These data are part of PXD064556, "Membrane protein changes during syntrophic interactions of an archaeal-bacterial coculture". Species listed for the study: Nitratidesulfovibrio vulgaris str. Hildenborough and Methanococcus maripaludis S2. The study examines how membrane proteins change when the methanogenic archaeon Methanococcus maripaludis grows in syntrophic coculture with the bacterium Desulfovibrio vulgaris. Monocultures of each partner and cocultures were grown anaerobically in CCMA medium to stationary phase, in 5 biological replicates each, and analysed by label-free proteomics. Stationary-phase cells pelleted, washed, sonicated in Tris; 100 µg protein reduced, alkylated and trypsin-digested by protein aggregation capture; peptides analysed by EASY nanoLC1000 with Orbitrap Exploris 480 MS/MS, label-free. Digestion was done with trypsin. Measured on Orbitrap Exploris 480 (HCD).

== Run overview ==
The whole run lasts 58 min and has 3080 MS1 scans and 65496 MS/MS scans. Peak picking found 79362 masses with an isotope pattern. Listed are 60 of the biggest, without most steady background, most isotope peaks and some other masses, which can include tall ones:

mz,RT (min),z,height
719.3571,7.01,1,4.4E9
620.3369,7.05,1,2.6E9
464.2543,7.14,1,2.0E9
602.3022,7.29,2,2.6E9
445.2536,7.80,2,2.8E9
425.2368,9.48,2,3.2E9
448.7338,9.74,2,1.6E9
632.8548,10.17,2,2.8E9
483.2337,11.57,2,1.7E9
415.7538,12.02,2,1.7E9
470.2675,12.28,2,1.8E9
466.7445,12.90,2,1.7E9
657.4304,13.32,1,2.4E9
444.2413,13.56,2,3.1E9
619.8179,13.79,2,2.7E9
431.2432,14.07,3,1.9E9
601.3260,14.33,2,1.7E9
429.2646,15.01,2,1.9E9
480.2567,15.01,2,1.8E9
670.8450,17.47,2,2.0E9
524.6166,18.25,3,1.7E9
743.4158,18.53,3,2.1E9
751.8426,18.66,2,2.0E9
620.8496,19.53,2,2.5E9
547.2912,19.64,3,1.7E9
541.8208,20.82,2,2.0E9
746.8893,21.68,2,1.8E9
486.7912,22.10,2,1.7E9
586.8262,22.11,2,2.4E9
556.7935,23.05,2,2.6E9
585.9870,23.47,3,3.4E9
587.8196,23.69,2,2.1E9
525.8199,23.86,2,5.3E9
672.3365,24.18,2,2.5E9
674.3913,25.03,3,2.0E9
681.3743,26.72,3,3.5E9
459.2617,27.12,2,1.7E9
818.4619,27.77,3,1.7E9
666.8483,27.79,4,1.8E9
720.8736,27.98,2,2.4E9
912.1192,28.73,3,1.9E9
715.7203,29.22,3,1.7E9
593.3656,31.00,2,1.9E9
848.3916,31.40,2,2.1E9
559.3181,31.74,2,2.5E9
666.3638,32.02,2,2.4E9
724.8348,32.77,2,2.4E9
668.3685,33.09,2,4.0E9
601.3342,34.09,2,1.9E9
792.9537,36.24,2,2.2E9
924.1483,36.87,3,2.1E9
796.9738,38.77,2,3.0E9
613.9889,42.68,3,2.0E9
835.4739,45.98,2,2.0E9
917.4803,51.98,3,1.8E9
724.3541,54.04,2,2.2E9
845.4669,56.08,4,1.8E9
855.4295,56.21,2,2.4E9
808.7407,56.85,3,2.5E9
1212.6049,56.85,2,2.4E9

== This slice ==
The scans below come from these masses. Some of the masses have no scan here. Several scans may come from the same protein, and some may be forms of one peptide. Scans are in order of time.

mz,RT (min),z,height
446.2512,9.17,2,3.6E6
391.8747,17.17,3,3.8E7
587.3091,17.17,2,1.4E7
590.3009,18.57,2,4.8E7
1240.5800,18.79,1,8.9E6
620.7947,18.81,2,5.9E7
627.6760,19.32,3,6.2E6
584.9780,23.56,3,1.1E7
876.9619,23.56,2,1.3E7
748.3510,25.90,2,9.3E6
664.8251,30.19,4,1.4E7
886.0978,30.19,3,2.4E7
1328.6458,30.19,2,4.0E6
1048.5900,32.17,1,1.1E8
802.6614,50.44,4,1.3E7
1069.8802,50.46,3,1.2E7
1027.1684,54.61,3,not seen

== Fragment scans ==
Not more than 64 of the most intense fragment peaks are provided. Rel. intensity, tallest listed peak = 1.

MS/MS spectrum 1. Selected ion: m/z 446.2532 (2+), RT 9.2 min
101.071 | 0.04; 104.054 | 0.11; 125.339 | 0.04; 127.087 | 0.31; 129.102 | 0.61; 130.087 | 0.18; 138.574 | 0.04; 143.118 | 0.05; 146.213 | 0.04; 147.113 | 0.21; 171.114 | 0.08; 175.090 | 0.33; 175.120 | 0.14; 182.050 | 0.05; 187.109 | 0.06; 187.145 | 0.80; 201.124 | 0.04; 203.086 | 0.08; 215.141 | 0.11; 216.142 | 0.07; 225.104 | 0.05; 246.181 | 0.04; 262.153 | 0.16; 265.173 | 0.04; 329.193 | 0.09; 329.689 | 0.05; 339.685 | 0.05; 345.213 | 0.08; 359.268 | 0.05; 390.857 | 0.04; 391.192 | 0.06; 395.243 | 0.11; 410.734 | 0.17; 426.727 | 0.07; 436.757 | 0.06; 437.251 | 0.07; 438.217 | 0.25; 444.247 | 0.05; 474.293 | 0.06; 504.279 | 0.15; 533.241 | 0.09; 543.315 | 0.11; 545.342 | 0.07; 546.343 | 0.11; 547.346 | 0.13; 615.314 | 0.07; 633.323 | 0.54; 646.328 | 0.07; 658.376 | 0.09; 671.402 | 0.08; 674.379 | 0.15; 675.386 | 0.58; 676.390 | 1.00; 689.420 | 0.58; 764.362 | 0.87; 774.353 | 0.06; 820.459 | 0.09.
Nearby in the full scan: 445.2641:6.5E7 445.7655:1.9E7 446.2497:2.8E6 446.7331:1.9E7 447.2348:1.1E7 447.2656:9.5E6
Peak assignments: y(1) at 147.113 | y(2) at 246.181 | y(3) at 359.268 | y(4) at 474.293 | y(6) at 689.420 | y(6)^2 at 345.213 | y(7) at 820.459 | y(7)^2 at 410.734 | b(2) at 203.086 | b(5) at 533.241 | b(6) at 646.328 | y(1)-H2O at 129.102 | y(1)-NH3 at 130.087 | y(6)-H2O at 671.402 | a(2) at 175.090 | prec-H2O^2 at 437.251 | int. SKDL at 444.247 | immonium M at 104.054
Match: AMSKDLVK
P(correct): 99%
Protein: 3,4-dihydroxy-2-butanone 4-phosphate synthase (ribB, Q6M0T5)
Probable second peptide in the scan: KMELESR (2+, m/z 446.73): y(1) at 175.120 | y(2) at 262.153 | y(3) at 391.192 | y(4) at 504.279 | y(5) at 633.323 | y(6) at 764.362

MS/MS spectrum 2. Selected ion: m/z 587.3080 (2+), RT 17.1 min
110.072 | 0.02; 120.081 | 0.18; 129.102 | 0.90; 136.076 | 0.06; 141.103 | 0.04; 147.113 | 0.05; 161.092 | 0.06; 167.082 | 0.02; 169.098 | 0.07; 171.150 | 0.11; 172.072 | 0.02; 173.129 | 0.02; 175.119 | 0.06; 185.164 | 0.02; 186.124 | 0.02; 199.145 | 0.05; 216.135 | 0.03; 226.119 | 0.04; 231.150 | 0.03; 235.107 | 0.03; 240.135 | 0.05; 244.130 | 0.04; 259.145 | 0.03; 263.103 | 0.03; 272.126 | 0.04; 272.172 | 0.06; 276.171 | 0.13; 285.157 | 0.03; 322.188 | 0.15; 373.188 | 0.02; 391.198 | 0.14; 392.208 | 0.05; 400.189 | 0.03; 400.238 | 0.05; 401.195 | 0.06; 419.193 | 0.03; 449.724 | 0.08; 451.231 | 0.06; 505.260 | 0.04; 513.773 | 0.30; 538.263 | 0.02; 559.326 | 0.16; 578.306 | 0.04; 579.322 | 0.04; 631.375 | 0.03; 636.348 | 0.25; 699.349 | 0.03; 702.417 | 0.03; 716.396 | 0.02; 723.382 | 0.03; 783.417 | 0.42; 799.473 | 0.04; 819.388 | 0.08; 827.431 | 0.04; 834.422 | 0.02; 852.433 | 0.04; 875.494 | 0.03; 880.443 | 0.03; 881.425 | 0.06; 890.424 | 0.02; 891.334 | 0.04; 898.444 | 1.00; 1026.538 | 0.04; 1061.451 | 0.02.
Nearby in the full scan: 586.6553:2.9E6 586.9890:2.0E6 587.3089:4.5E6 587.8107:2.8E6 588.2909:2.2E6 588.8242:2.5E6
Peak assignments: y(1) at 175.119 | y(2) at 322.188 | y(3) at 451.231 | y(4) at 579.322 | y(5) at 636.348 | y(6) at 783.417 | y(6)^2 at 392.208 | y(7) at 898.444 | y(7)^2 at 449.724 | y(8) at 1026.538 | y(8)^2 at 513.773 | b(2) at 276.171 | b(3) at 391.198 | b(4) at 538.263 | b(6) at 723.382 | b(7) at 852.433 | y(7)-NH3 at 881.425 | y(8)-NH3^2 at 505.260 | b(2)-NH3 at 259.145 | b(3)-H2O at 373.188 | b(7)-H2O at 834.422 | prec-H2O^2 at 578.306 | int. GK at 186.124 | int. KD-CO at 216.135 | int. DF-CO at 235.107 | int. KD at 244.130 | int. DF at 263.103 | immonium F at 120.081
Match: FKDFGKEFR
P(correct): 99%
Protein: 3,4-dihydroxy-2-butanone 4-phosphate synthase (ribB, Q6M0T5)

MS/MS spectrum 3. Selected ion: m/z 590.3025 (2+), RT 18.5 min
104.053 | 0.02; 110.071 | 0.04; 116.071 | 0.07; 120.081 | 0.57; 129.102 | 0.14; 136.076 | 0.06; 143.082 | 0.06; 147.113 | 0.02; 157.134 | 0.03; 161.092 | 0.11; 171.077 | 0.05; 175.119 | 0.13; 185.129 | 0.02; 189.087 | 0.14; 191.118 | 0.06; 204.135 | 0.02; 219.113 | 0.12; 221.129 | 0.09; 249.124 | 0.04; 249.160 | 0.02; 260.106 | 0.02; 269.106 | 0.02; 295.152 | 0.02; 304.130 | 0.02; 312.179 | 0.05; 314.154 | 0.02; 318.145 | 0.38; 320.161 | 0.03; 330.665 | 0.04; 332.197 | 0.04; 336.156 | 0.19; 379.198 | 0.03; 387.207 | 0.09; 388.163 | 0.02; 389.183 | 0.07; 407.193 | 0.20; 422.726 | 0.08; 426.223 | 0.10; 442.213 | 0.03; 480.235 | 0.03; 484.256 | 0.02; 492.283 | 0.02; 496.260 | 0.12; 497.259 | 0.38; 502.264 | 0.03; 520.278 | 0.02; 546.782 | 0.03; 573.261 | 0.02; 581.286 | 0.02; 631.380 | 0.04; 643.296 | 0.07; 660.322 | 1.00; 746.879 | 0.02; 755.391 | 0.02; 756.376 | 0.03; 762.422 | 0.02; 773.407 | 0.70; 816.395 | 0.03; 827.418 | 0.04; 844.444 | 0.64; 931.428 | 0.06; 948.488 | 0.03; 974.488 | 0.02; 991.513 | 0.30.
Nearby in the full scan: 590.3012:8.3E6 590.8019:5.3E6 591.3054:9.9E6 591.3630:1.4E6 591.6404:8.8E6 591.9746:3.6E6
Peak assignments: y(1) at 175.119 | y(2) at 312.179 | y(3) at 426.223 | y(4) at 497.259 | y(5) at 660.322 | y(5)^2 at 330.665 | y(6) at 773.407 | y(6)^2 at 387.207 | y(7) at 844.444 | y(7)^2 at 422.726 | y(8) at 991.513 | y(8)^2 at 496.260 | y(9)^2 at 546.782 | b(2) at 189.087 | b(3) at 336.156 | b(4) at 407.193 | b(5) at 520.278 | y(2)-NH3 at 295.152 | y(4)-NH3 at 480.235 | y(5)-NH3 at 643.296 | y(6)-NH3 at 756.376 | y(7)-NH3 at 827.418 | y(8)-NH3 at 974.488 | b(2)-H2O at 171.077 | b(3)-H2O at 318.145 | b(4)-H2O at 389.183 | b(5)-H2O at 502.264 | a(2) at 161.092 | a(4) at 379.198 | a(5) at 492.283 | int. AL-CO at 157.134 | int. AL at 185.129 | int. FA-CO at 191.118 | int. FA at 219.113 | int. TF-CO at 221.129 | int. TF at 249.124 | int. TFA at 320.161 | int. FAL at 332.197 | immonium H at 110.071 | immonium F at 120.081 | immonium Y at 136.076
Match: STFALYANHR
P(correct): 99%
Protein: 3,4-dihydroxy-2-butanone 4-phosphate synthase (ribB, Q6M0T5)

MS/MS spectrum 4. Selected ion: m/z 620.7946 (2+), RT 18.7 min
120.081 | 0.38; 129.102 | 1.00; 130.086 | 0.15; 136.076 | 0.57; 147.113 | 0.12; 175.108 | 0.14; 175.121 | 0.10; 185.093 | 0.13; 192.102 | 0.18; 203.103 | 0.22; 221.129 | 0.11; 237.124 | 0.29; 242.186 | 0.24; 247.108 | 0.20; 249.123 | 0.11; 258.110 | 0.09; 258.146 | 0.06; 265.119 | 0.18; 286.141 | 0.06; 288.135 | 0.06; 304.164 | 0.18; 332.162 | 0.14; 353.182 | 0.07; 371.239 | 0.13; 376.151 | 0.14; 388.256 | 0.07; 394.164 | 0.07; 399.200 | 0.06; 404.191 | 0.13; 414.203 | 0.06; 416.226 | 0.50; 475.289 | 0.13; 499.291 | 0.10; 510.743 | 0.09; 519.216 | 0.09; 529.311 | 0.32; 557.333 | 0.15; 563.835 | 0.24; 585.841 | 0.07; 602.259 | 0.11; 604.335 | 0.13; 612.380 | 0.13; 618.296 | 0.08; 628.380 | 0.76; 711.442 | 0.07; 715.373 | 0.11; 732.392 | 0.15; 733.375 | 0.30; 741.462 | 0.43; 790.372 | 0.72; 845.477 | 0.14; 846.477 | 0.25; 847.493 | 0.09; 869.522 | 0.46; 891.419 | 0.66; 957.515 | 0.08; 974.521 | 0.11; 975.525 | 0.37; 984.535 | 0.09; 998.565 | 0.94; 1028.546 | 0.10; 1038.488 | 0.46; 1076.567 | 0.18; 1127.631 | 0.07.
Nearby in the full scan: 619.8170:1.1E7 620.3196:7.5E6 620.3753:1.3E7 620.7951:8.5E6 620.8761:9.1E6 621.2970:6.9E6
Peak assignments: y(1) at 175.121 | y(3) at 404.191 | y(4) at 519.216 | y(7) at 790.372 | y(8) at 891.419 | y(9) at 1038.488 | b(2) at 203.103 | y(5)-H2O at 602.259 | y(9)-H2O^2 at 510.743 | b(2)-H2O at 185.093 | b(3)-H2O at 332.162 | a(2) at 175.108 | immonium F at 120.081
Match: TTFTGITDNDR
P(correct): 99%
Protein: 3,4-dihydroxy-2-butanone 4-phosphate synthase (ribB, Q6M0T5)
Probable second peptide in the scan: YTELQESLQK (2+, m/z 619.82): y(1) at 147.113 | b(2) at 265.119 | y(3) at 388.256 | b(3) at 394.164 | y(4) at 475.289 | y(5) at 604.335 | y(6) at 732.392 | y(7) at 845.477 | y(8) at 974.521

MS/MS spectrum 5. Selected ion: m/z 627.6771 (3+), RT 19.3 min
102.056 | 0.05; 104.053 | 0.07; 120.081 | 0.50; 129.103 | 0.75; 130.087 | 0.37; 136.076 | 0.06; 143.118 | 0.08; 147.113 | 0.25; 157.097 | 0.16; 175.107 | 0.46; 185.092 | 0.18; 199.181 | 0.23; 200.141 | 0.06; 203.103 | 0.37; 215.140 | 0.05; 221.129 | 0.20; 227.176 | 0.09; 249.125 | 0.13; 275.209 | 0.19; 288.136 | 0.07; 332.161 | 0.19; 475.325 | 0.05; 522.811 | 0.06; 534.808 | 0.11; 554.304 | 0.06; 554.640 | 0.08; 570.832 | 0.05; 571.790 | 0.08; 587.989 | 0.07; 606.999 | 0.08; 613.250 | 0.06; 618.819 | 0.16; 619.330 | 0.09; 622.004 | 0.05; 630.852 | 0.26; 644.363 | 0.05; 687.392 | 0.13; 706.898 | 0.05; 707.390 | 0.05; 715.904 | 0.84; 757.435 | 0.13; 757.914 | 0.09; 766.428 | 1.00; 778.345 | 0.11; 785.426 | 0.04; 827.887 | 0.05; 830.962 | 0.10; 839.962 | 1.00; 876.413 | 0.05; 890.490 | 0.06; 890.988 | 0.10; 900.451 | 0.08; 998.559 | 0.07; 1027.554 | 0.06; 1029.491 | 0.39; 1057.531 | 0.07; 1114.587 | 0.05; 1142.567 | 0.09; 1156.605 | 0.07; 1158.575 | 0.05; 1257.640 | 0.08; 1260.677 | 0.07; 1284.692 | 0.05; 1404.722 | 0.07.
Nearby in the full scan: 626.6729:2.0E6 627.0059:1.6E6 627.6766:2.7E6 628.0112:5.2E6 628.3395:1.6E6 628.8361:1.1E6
Peak assignments: y(1) at 147.113 | y(2) at 275.209 | y(4) at 475.325 | y(9)^2 at 522.811 | y(11)^2 at 630.852 | y(12)^2 at 687.392 | y(13)^2 at 715.904 | y(14)^2 at 766.428 | y(15)^2 at 839.962 | y(16)^2 at 890.490 | b(2) at 203.103 | y(1)-H2O at 129.103 | y(1)-NH3 at 130.087 | y(13)-H2O^2 at 706.898 | y(13)-NH3^2 at 707.390 | y(14)-NH3^2 at 757.914 | y(15)-H2O^2 at 830.962 | b(2)-H2O at 185.092 | b(3)-H2O at 332.161 | a(2) at 175.107 | prec-NH3^3 at 622.004 | int. IT at 215.140 | int. TF-CO at 221.129 | int. TF at 249.125 | immonium F at 120.081 | y(16)^2 13C at 890.988
Match: TTFTGITDNDRALTVKK
P(correct): 99%
Protein: 3,4-dihydroxy-2-butanone 4-phosphate synthase (ribB, Q6M0T5)

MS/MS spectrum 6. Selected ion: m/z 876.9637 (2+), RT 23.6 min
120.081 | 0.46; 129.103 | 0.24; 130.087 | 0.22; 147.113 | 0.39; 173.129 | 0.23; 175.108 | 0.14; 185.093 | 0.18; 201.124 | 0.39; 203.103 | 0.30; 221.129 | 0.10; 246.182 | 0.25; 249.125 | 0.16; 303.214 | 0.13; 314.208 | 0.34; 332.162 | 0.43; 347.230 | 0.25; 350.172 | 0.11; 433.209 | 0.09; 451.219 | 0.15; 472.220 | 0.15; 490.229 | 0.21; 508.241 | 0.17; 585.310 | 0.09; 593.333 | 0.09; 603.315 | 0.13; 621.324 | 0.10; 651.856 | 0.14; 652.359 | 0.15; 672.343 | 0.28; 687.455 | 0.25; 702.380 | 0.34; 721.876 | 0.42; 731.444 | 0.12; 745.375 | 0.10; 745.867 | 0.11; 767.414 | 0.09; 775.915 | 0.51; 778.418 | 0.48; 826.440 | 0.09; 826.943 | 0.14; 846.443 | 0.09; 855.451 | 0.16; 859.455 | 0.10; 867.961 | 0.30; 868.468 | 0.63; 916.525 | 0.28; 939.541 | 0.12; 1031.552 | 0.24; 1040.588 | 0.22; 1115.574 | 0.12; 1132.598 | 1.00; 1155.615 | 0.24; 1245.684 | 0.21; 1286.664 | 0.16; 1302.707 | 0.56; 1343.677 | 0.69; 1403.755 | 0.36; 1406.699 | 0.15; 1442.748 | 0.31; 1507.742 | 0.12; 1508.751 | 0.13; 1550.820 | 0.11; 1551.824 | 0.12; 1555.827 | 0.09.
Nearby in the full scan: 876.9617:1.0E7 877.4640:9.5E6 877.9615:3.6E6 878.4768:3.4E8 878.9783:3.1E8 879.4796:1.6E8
Against scan 5, the neutral mass is about 128.10 Da lighter. Shared peaks include scan 5's b(2) and y(1). Shifted by that mass, divided by the ion's charge: that scan's y(4) to 347.230 (y(3) here), y(13)^2 to 651.856 (y(12)^2 here), y(14)^2 to 702.380 (y(13)^2 here), y(15)^2 to 775.915 (y(14)^2 here), y(16)^2 to 826.440 (y(15)^2 here).
Peak assignments: y(1) at 147.113 | y(2) at 246.182 | y(3) at 347.230 | y(6) at 687.455 | y(8) at 916.525 | y(9) at 1031.552 | y(10) at 1132.598 | y(11) at 1245.684 | y(12) at 1302.707 | y(12)^2 at 651.856 | y(13) at 1403.755 | y(13)^2 at 702.380 | y(14) at 1550.820 | y(14)^2 at 775.915 | y(15)^2 at 826.440 | b(2) at 203.103 | b(3) at 350.172 | b(4) at 451.219 | b(5) at 508.241 | b(6) at 621.324 | b(13) at 1406.699 | b(14) at 1507.742 | y(1)-H2O at 129.103 | y(1)-NH3 at 130.087 | y(10)-NH3 at 1115.574 | b(2)-H2O at 185.093 | b(3)-H2O at 332.162 | b(4)-H2O at 433.209 | b(5)-H2O at 490.229 | b(6)-H2O at 603.315 | b(14)-H2O^2 at 745.375 | b(14)-NH3^2 at 745.867 | a(2) at 175.108 | a(6) at 593.333 | prec-H2O^2 at 867.961 | int. TV-CO at 173.129 | int. TV at 201.124 | int. TF-CO at 221.129 | int. TF at 249.125 | int. LTV at 314.208 | immonium F at 120.081 | y(12)^2 13C at 652.359 | y(15)^2 13C at 826.943 | b(14) 13C at 1508.751 | y(14) 13C at 1551.824
Match: TTFTGITDNDRALTVK
P(correct): 99%
Protein: 3,4-dihydroxy-2-butanone 4-phosphate synthase (ribB, Q6M0T5)

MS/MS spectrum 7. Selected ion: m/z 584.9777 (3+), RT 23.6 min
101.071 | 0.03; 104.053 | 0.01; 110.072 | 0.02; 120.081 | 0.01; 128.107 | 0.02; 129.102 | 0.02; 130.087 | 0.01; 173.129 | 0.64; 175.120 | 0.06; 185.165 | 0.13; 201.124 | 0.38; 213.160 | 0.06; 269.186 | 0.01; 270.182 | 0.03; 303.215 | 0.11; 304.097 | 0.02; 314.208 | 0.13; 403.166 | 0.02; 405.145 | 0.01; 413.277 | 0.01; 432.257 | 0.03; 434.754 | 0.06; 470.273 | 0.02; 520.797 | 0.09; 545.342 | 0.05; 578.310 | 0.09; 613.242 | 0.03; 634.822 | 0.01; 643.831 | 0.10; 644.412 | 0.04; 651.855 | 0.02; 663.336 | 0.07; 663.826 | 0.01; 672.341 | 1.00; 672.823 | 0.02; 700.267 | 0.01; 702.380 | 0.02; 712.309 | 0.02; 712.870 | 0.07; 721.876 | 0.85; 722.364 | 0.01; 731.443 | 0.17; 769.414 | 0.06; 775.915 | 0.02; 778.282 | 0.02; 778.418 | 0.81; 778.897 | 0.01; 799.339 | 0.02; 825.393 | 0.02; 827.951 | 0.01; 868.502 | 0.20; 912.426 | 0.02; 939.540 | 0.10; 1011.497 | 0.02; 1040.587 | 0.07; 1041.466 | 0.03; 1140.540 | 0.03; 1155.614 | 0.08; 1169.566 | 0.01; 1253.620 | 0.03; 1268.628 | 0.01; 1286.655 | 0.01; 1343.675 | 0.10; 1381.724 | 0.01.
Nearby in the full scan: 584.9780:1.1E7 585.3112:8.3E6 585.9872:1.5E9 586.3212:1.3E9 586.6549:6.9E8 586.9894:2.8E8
Same neutral mass as scan 6, in a different charge state and at about the same time. Shared peaks include that scan's y(12)^2, y(13)^2 and y(14)^2.
Peak assignments: y(12)^2 at 651.855 | y(13)^2 at 702.380 | y(14)^2 at 775.915 | b(7) at 722.364 | y(1)-H2O at 129.102 | y(1)-NH3 at 130.087 | immonium F at 120.081
Match: TTFTGITDNDRALTVK
P(correct): 90%
Protein: 3,4-dihydroxy-2-butanone 4-phosphate synthase (ribB, Q6M0T5)

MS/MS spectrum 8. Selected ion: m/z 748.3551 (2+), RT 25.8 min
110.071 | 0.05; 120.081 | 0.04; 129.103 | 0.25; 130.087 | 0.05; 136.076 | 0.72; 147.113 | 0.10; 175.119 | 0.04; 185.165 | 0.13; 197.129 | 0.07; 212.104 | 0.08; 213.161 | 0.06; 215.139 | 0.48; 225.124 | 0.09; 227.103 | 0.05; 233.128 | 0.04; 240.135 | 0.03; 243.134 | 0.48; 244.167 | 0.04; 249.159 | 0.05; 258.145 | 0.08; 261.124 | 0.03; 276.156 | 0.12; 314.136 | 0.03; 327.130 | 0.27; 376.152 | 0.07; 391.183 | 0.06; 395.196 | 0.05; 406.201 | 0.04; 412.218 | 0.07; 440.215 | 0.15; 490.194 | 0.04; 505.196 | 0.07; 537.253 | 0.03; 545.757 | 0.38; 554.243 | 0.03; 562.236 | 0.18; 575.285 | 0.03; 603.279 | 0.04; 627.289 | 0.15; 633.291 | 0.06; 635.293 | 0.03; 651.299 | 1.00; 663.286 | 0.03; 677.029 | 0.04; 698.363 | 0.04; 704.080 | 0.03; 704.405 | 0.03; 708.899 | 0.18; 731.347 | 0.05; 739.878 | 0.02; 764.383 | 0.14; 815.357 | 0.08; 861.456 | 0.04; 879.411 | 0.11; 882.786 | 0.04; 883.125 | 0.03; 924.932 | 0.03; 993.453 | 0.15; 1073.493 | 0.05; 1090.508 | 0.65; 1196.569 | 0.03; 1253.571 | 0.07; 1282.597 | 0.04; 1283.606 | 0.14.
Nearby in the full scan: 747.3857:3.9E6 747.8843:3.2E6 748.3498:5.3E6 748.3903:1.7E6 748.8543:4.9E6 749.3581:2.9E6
Peak assignments: y(1) at 147.113 | y(2) at 276.156 | y(3) at 391.183 | y(4) at 554.243 | y(5) at 651.299 | y(6) at 764.383 | y(7) at 879.411 | y(8) at 993.453 | y(9) at 1090.508 | y(9)^2 at 545.757 | y(10) at 1253.571 | y(10)^2 at 627.289 | b(2) at 243.134 | b(3) at 406.201 | y(1)-H2O at 129.103 | y(1)-NH3 at 130.087 | y(2)-H2O at 258.145 | y(5)-H2O at 633.291 | b(2)-H2O at 225.124 | a(2) at 215.139 | int. PN at 212.104 | int. YP-CO at 233.128 | int. YP at 261.124 | int. PND at 327.130 | int. PYD at 376.152 | int. PNDI at 440.215 | int. YPND at 490.194 | int. PYDE at 505.196 | immonium Y at 136.076
Match: ELYPNDIPYDEK
P(correct): 99%
Protein: 3,4-dihydroxy-2-butanone 4-phosphate synthase (ribB, Q6M0T5)

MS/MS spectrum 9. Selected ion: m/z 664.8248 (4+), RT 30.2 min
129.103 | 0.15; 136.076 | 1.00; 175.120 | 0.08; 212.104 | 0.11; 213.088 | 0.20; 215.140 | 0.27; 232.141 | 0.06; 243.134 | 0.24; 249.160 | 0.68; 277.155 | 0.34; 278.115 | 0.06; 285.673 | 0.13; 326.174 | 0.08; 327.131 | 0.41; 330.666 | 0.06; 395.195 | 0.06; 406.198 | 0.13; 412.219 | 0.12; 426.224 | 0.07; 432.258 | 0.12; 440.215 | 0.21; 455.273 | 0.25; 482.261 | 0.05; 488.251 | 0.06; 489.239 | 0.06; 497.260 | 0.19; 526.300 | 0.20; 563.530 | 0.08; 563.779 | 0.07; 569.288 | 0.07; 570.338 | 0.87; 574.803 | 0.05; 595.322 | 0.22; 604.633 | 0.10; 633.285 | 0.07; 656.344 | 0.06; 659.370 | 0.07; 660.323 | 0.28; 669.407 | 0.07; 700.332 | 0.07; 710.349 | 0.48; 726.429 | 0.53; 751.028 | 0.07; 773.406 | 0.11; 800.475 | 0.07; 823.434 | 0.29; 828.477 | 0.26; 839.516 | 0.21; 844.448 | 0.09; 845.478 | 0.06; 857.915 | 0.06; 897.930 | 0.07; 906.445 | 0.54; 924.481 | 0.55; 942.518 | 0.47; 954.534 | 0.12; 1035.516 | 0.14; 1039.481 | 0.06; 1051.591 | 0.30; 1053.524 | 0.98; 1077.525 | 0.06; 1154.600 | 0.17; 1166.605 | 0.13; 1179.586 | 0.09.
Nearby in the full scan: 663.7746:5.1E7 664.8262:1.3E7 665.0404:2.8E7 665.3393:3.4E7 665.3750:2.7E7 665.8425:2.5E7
Relative to scan 3, the neutral mass is about 1476.68 Da heavier. Shared peaks include scan 3's y(1), y(3), y(4), y(5), y(5)^2, y(6) and y(7).
Peak assignments: y(1) at 175.120 | y(3) at 426.224 | y(4) at 497.260 | y(5) at 660.323 | y(5)^2 at 330.666 | y(6) at 773.406 | y(7) at 844.448 | y(10) at 1179.586 | y(14)^2 at 857.915 | y(15)^2 at 906.445 | y(15)^3 at 604.633 | y(18)^2 at 1077.525 | y(19)^3 at 751.028 | y(19)^4 at 563.530 | b(2) at 243.134 | b(3) at 406.198 | y(12)-NH3^2 at 710.349 | b(15)-H2O^2 at 897.930 | a(2) at 215.140 | int. DIP at 326.174 | int. PND at 327.131 | int. PNDI at 440.215 | int. LYPN at 488.251 | int. DIPY at 489.239 | int. PYDEK at 633.285 | int. PNDIPY at 700.332 | immonium Y at 136.076 | y(19)^4 13C at 563.779
Match: ELYPNDIPYDEKSTFALYANHR
P(correct): 99%
Protein: 3,4-dihydroxy-2-butanone 4-phosphate synthase (ribB, Q6M0T5)
Probable second peptide in the scan: RQGIPLYNPDIGVPLGQR (3+, m/z 665.04): b(4) at 455.273 | y(5) at 570.338 | y(6) at 669.407 | y(7) at 726.429 | b(7) at 828.477 | y(8) at 839.516 | b(8) at 942.518 | y(10) at 1051.591 | b(10) at 1154.600

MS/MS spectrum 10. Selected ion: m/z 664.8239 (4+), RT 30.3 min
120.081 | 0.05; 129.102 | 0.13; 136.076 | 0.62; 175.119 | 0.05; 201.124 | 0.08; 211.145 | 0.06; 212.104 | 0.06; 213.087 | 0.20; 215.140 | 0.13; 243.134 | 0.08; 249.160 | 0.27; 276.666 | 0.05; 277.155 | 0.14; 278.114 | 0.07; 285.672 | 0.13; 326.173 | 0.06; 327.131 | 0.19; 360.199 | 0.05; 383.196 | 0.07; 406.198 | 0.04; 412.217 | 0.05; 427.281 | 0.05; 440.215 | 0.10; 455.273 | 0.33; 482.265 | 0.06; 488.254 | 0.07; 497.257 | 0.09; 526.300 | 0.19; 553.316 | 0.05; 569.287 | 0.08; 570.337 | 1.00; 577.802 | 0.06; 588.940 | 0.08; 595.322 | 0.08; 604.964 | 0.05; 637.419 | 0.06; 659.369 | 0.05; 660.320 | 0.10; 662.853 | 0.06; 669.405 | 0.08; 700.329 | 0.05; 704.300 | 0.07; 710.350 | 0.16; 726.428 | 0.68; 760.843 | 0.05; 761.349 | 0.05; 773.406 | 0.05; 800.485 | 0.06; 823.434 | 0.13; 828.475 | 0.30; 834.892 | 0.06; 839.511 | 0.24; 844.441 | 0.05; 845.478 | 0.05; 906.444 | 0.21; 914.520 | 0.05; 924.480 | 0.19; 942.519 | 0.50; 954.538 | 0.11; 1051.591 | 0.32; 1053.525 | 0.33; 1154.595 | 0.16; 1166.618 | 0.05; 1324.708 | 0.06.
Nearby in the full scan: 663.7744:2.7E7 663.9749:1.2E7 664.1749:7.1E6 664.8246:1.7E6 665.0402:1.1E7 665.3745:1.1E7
Same precursor as scan 9 and at about the same time. Recurring here: that scan's b(2), b(3), y(1), y(4), y(5), y(6), y(7) and y(15)^2.
Peak assignments: y(1) at 175.119 | y(4) at 497.257 | y(5) at 660.320 | y(6) at 773.406 | y(7) at 844.441 | y(15)^2 at 906.444 | b(2) at 243.134 | b(3) at 406.198 | y(12)-NH3^2 at 710.350 | a(2) at 215.140 | immonium F at 120.081 | immonium Y at 136.076
Match: ELYPNDIPYDEKSTFALYANHR
P(correct): 90%
Protein: 3,4-dihydroxy-2-butanone 4-phosphate synthase (ribB, Q6M0T5)
Probable second peptide in the scan: RQGIPLYNPDIGVPLGQR (3+, m/z 665.04): y(3) at 360.199 | b(4) at 455.273 | y(5) at 570.337 | y(6) at 669.405 | y(7) at 726.428 | b(7) at 828.475 | y(8) at 839.511 | b(8) at 942.519 | y(9) at 954.538 | y(10) at 1051.591 | b(10) at 1154.595 | b(12) at 1324.708

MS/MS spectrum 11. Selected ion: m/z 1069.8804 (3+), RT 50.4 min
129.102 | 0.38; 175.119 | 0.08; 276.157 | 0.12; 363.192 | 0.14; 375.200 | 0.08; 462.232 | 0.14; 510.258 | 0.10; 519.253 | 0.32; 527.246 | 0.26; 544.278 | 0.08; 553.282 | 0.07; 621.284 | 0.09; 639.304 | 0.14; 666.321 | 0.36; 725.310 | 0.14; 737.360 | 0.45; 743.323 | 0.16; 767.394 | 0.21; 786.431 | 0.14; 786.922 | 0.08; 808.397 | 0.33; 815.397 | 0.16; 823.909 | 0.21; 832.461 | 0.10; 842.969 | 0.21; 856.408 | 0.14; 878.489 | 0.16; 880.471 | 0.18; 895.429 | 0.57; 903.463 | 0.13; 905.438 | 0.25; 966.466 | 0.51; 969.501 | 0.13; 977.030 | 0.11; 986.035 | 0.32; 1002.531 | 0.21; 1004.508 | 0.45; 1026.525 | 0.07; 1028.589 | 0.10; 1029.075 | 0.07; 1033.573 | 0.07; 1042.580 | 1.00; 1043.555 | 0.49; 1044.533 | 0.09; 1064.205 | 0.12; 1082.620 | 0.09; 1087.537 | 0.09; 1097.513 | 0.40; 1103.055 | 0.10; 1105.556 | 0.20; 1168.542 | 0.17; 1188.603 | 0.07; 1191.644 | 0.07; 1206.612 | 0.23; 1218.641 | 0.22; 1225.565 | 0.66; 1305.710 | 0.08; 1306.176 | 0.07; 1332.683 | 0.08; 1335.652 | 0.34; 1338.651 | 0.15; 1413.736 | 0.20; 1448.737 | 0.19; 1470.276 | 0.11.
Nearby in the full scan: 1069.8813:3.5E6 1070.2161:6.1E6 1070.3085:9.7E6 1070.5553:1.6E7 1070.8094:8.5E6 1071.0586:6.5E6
Peak assignments: y(2) at 276.157 | y(3) at 363.192 | y(4) at 510.258 | y(5) at 639.304 | y(6) at 767.394 | y(9) at 1206.612 | y(10) at 1335.652 | y(11) at 1448.737 | b(5) at 621.284 | b(8) at 905.438 | b(9) at 1004.508 | b(10) at 1105.556 | b(10)^2 at 553.282 | b(11) at 1218.641 | b(12) at 1332.683 | b(15)^2 at 823.909 | y(6)-H2O^2 at 375.200 | y(8)-NH3 at 1026.525 | y(9)-H2O at 1188.603 | b(10)-H2O at 1087.537 | b(10)-H2O^2 at 544.278 | b(15)-NH3^2 at 815.397 | prec-NH3^3 at 1064.205
Match: KYAEENGLVTINGQELIEYYLKEFSKE
P(correct): 99%
Protein: 3,4-dihydroxy-2-butanone 4-phosphate synthase (ribB, Q6M0T5)

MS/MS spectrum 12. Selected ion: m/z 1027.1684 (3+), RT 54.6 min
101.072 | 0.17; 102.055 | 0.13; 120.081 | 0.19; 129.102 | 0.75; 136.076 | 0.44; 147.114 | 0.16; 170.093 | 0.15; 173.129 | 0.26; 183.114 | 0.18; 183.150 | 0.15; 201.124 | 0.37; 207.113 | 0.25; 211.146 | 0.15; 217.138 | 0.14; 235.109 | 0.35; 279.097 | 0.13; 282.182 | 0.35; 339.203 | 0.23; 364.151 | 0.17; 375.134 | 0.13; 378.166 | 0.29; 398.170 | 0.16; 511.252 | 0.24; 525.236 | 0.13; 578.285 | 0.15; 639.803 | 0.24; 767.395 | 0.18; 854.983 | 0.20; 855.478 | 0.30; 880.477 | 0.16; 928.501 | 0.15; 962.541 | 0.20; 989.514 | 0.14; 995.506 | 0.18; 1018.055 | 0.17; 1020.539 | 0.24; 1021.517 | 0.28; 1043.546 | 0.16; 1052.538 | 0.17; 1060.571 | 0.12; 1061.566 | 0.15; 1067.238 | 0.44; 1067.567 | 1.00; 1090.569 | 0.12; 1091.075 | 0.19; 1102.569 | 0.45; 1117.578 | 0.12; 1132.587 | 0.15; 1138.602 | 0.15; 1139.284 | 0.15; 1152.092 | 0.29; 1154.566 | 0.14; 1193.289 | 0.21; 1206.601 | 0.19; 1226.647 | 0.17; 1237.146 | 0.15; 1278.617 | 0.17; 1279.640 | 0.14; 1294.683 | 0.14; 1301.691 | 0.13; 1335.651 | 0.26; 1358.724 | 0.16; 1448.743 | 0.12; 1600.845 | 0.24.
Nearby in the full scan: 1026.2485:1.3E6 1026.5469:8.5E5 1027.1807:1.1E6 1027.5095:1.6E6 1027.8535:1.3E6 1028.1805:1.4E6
Relative to scan 11, the neutral mass is about 128.14 Da lighter. Recurring here: scan 11's y(6), y(9), y(10) and y(11).
Peak assignments: y(6) at 767.395 | y(7) at 880.477 | y(8) at 1043.546 | y(9) at 1206.601 | y(10) at 1335.651 | y(11) at 1448.743 | y(16)^2 at 995.506 | y(18)^2 at 1102.569 | y(19)^2 at 1152.092 | y(21)^2 at 1237.146 | b(2) at 235.109 | b(3) at 364.151 | a(2) at 207.113 | prec-NH3^3 at 1021.517 | immonium Q at 101.072 | immonium E at 102.055 | immonium F at 120.081 | immonium Y at 136.076
Match: YAEENGLVTINGQELIEYYLKEFSKE
P(correct): 90%
Protein: 3,4-dihydroxy-2-butanone 4-phosphate synthase (ribB, Q6M0T5)

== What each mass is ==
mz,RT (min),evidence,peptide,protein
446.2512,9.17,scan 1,AMSKDLVK,ribB
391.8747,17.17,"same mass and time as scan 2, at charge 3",FKDFGKEFR,ribB
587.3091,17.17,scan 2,FKDFGKEFR,ribB
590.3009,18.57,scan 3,STFALYANHR,ribB
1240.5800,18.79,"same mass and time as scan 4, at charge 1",TTFTGITDNDR,ribB
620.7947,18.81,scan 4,TTFTGITDNDR,ribB
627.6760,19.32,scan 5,TTFTGITDNDRALTVKK,ribB
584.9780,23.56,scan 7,TTFTGITDNDRALTVK,ribB
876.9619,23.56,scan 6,TTFTGITDNDRALTVK,ribB
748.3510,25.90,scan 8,ELYPNDIPYDEK,ribB
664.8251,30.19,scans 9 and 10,ELYPNDIPYDEKSTFALYANHR,ribB
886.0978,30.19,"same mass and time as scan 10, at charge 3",ELYPNDIPYDEKSTFALYANHR,ribB
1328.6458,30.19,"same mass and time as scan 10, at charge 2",ELYPNDIPYDEKSTFALYANHR,ribB
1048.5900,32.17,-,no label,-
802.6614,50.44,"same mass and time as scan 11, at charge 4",KYAEENGLVTINGQELIEYYLKEFSKE,ribB
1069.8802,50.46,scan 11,KYAEENGLVTINGQELIEYYLKEFSKE,ribB
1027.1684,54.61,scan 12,YAEENGLVTINGQELIEYYLKEFSKE,ribB

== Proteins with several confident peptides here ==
- Scans 1, 2, 3, 4, 5, 6, 7, 8, 9, 10, 11 and 12: 10 peptides of 3,4-dihydroxy-2-butanone 4-phosphate synthase (ribB, Q6M0T5). These scans cover residues 107-145, 155-163 and 213-247 of its 247 residues.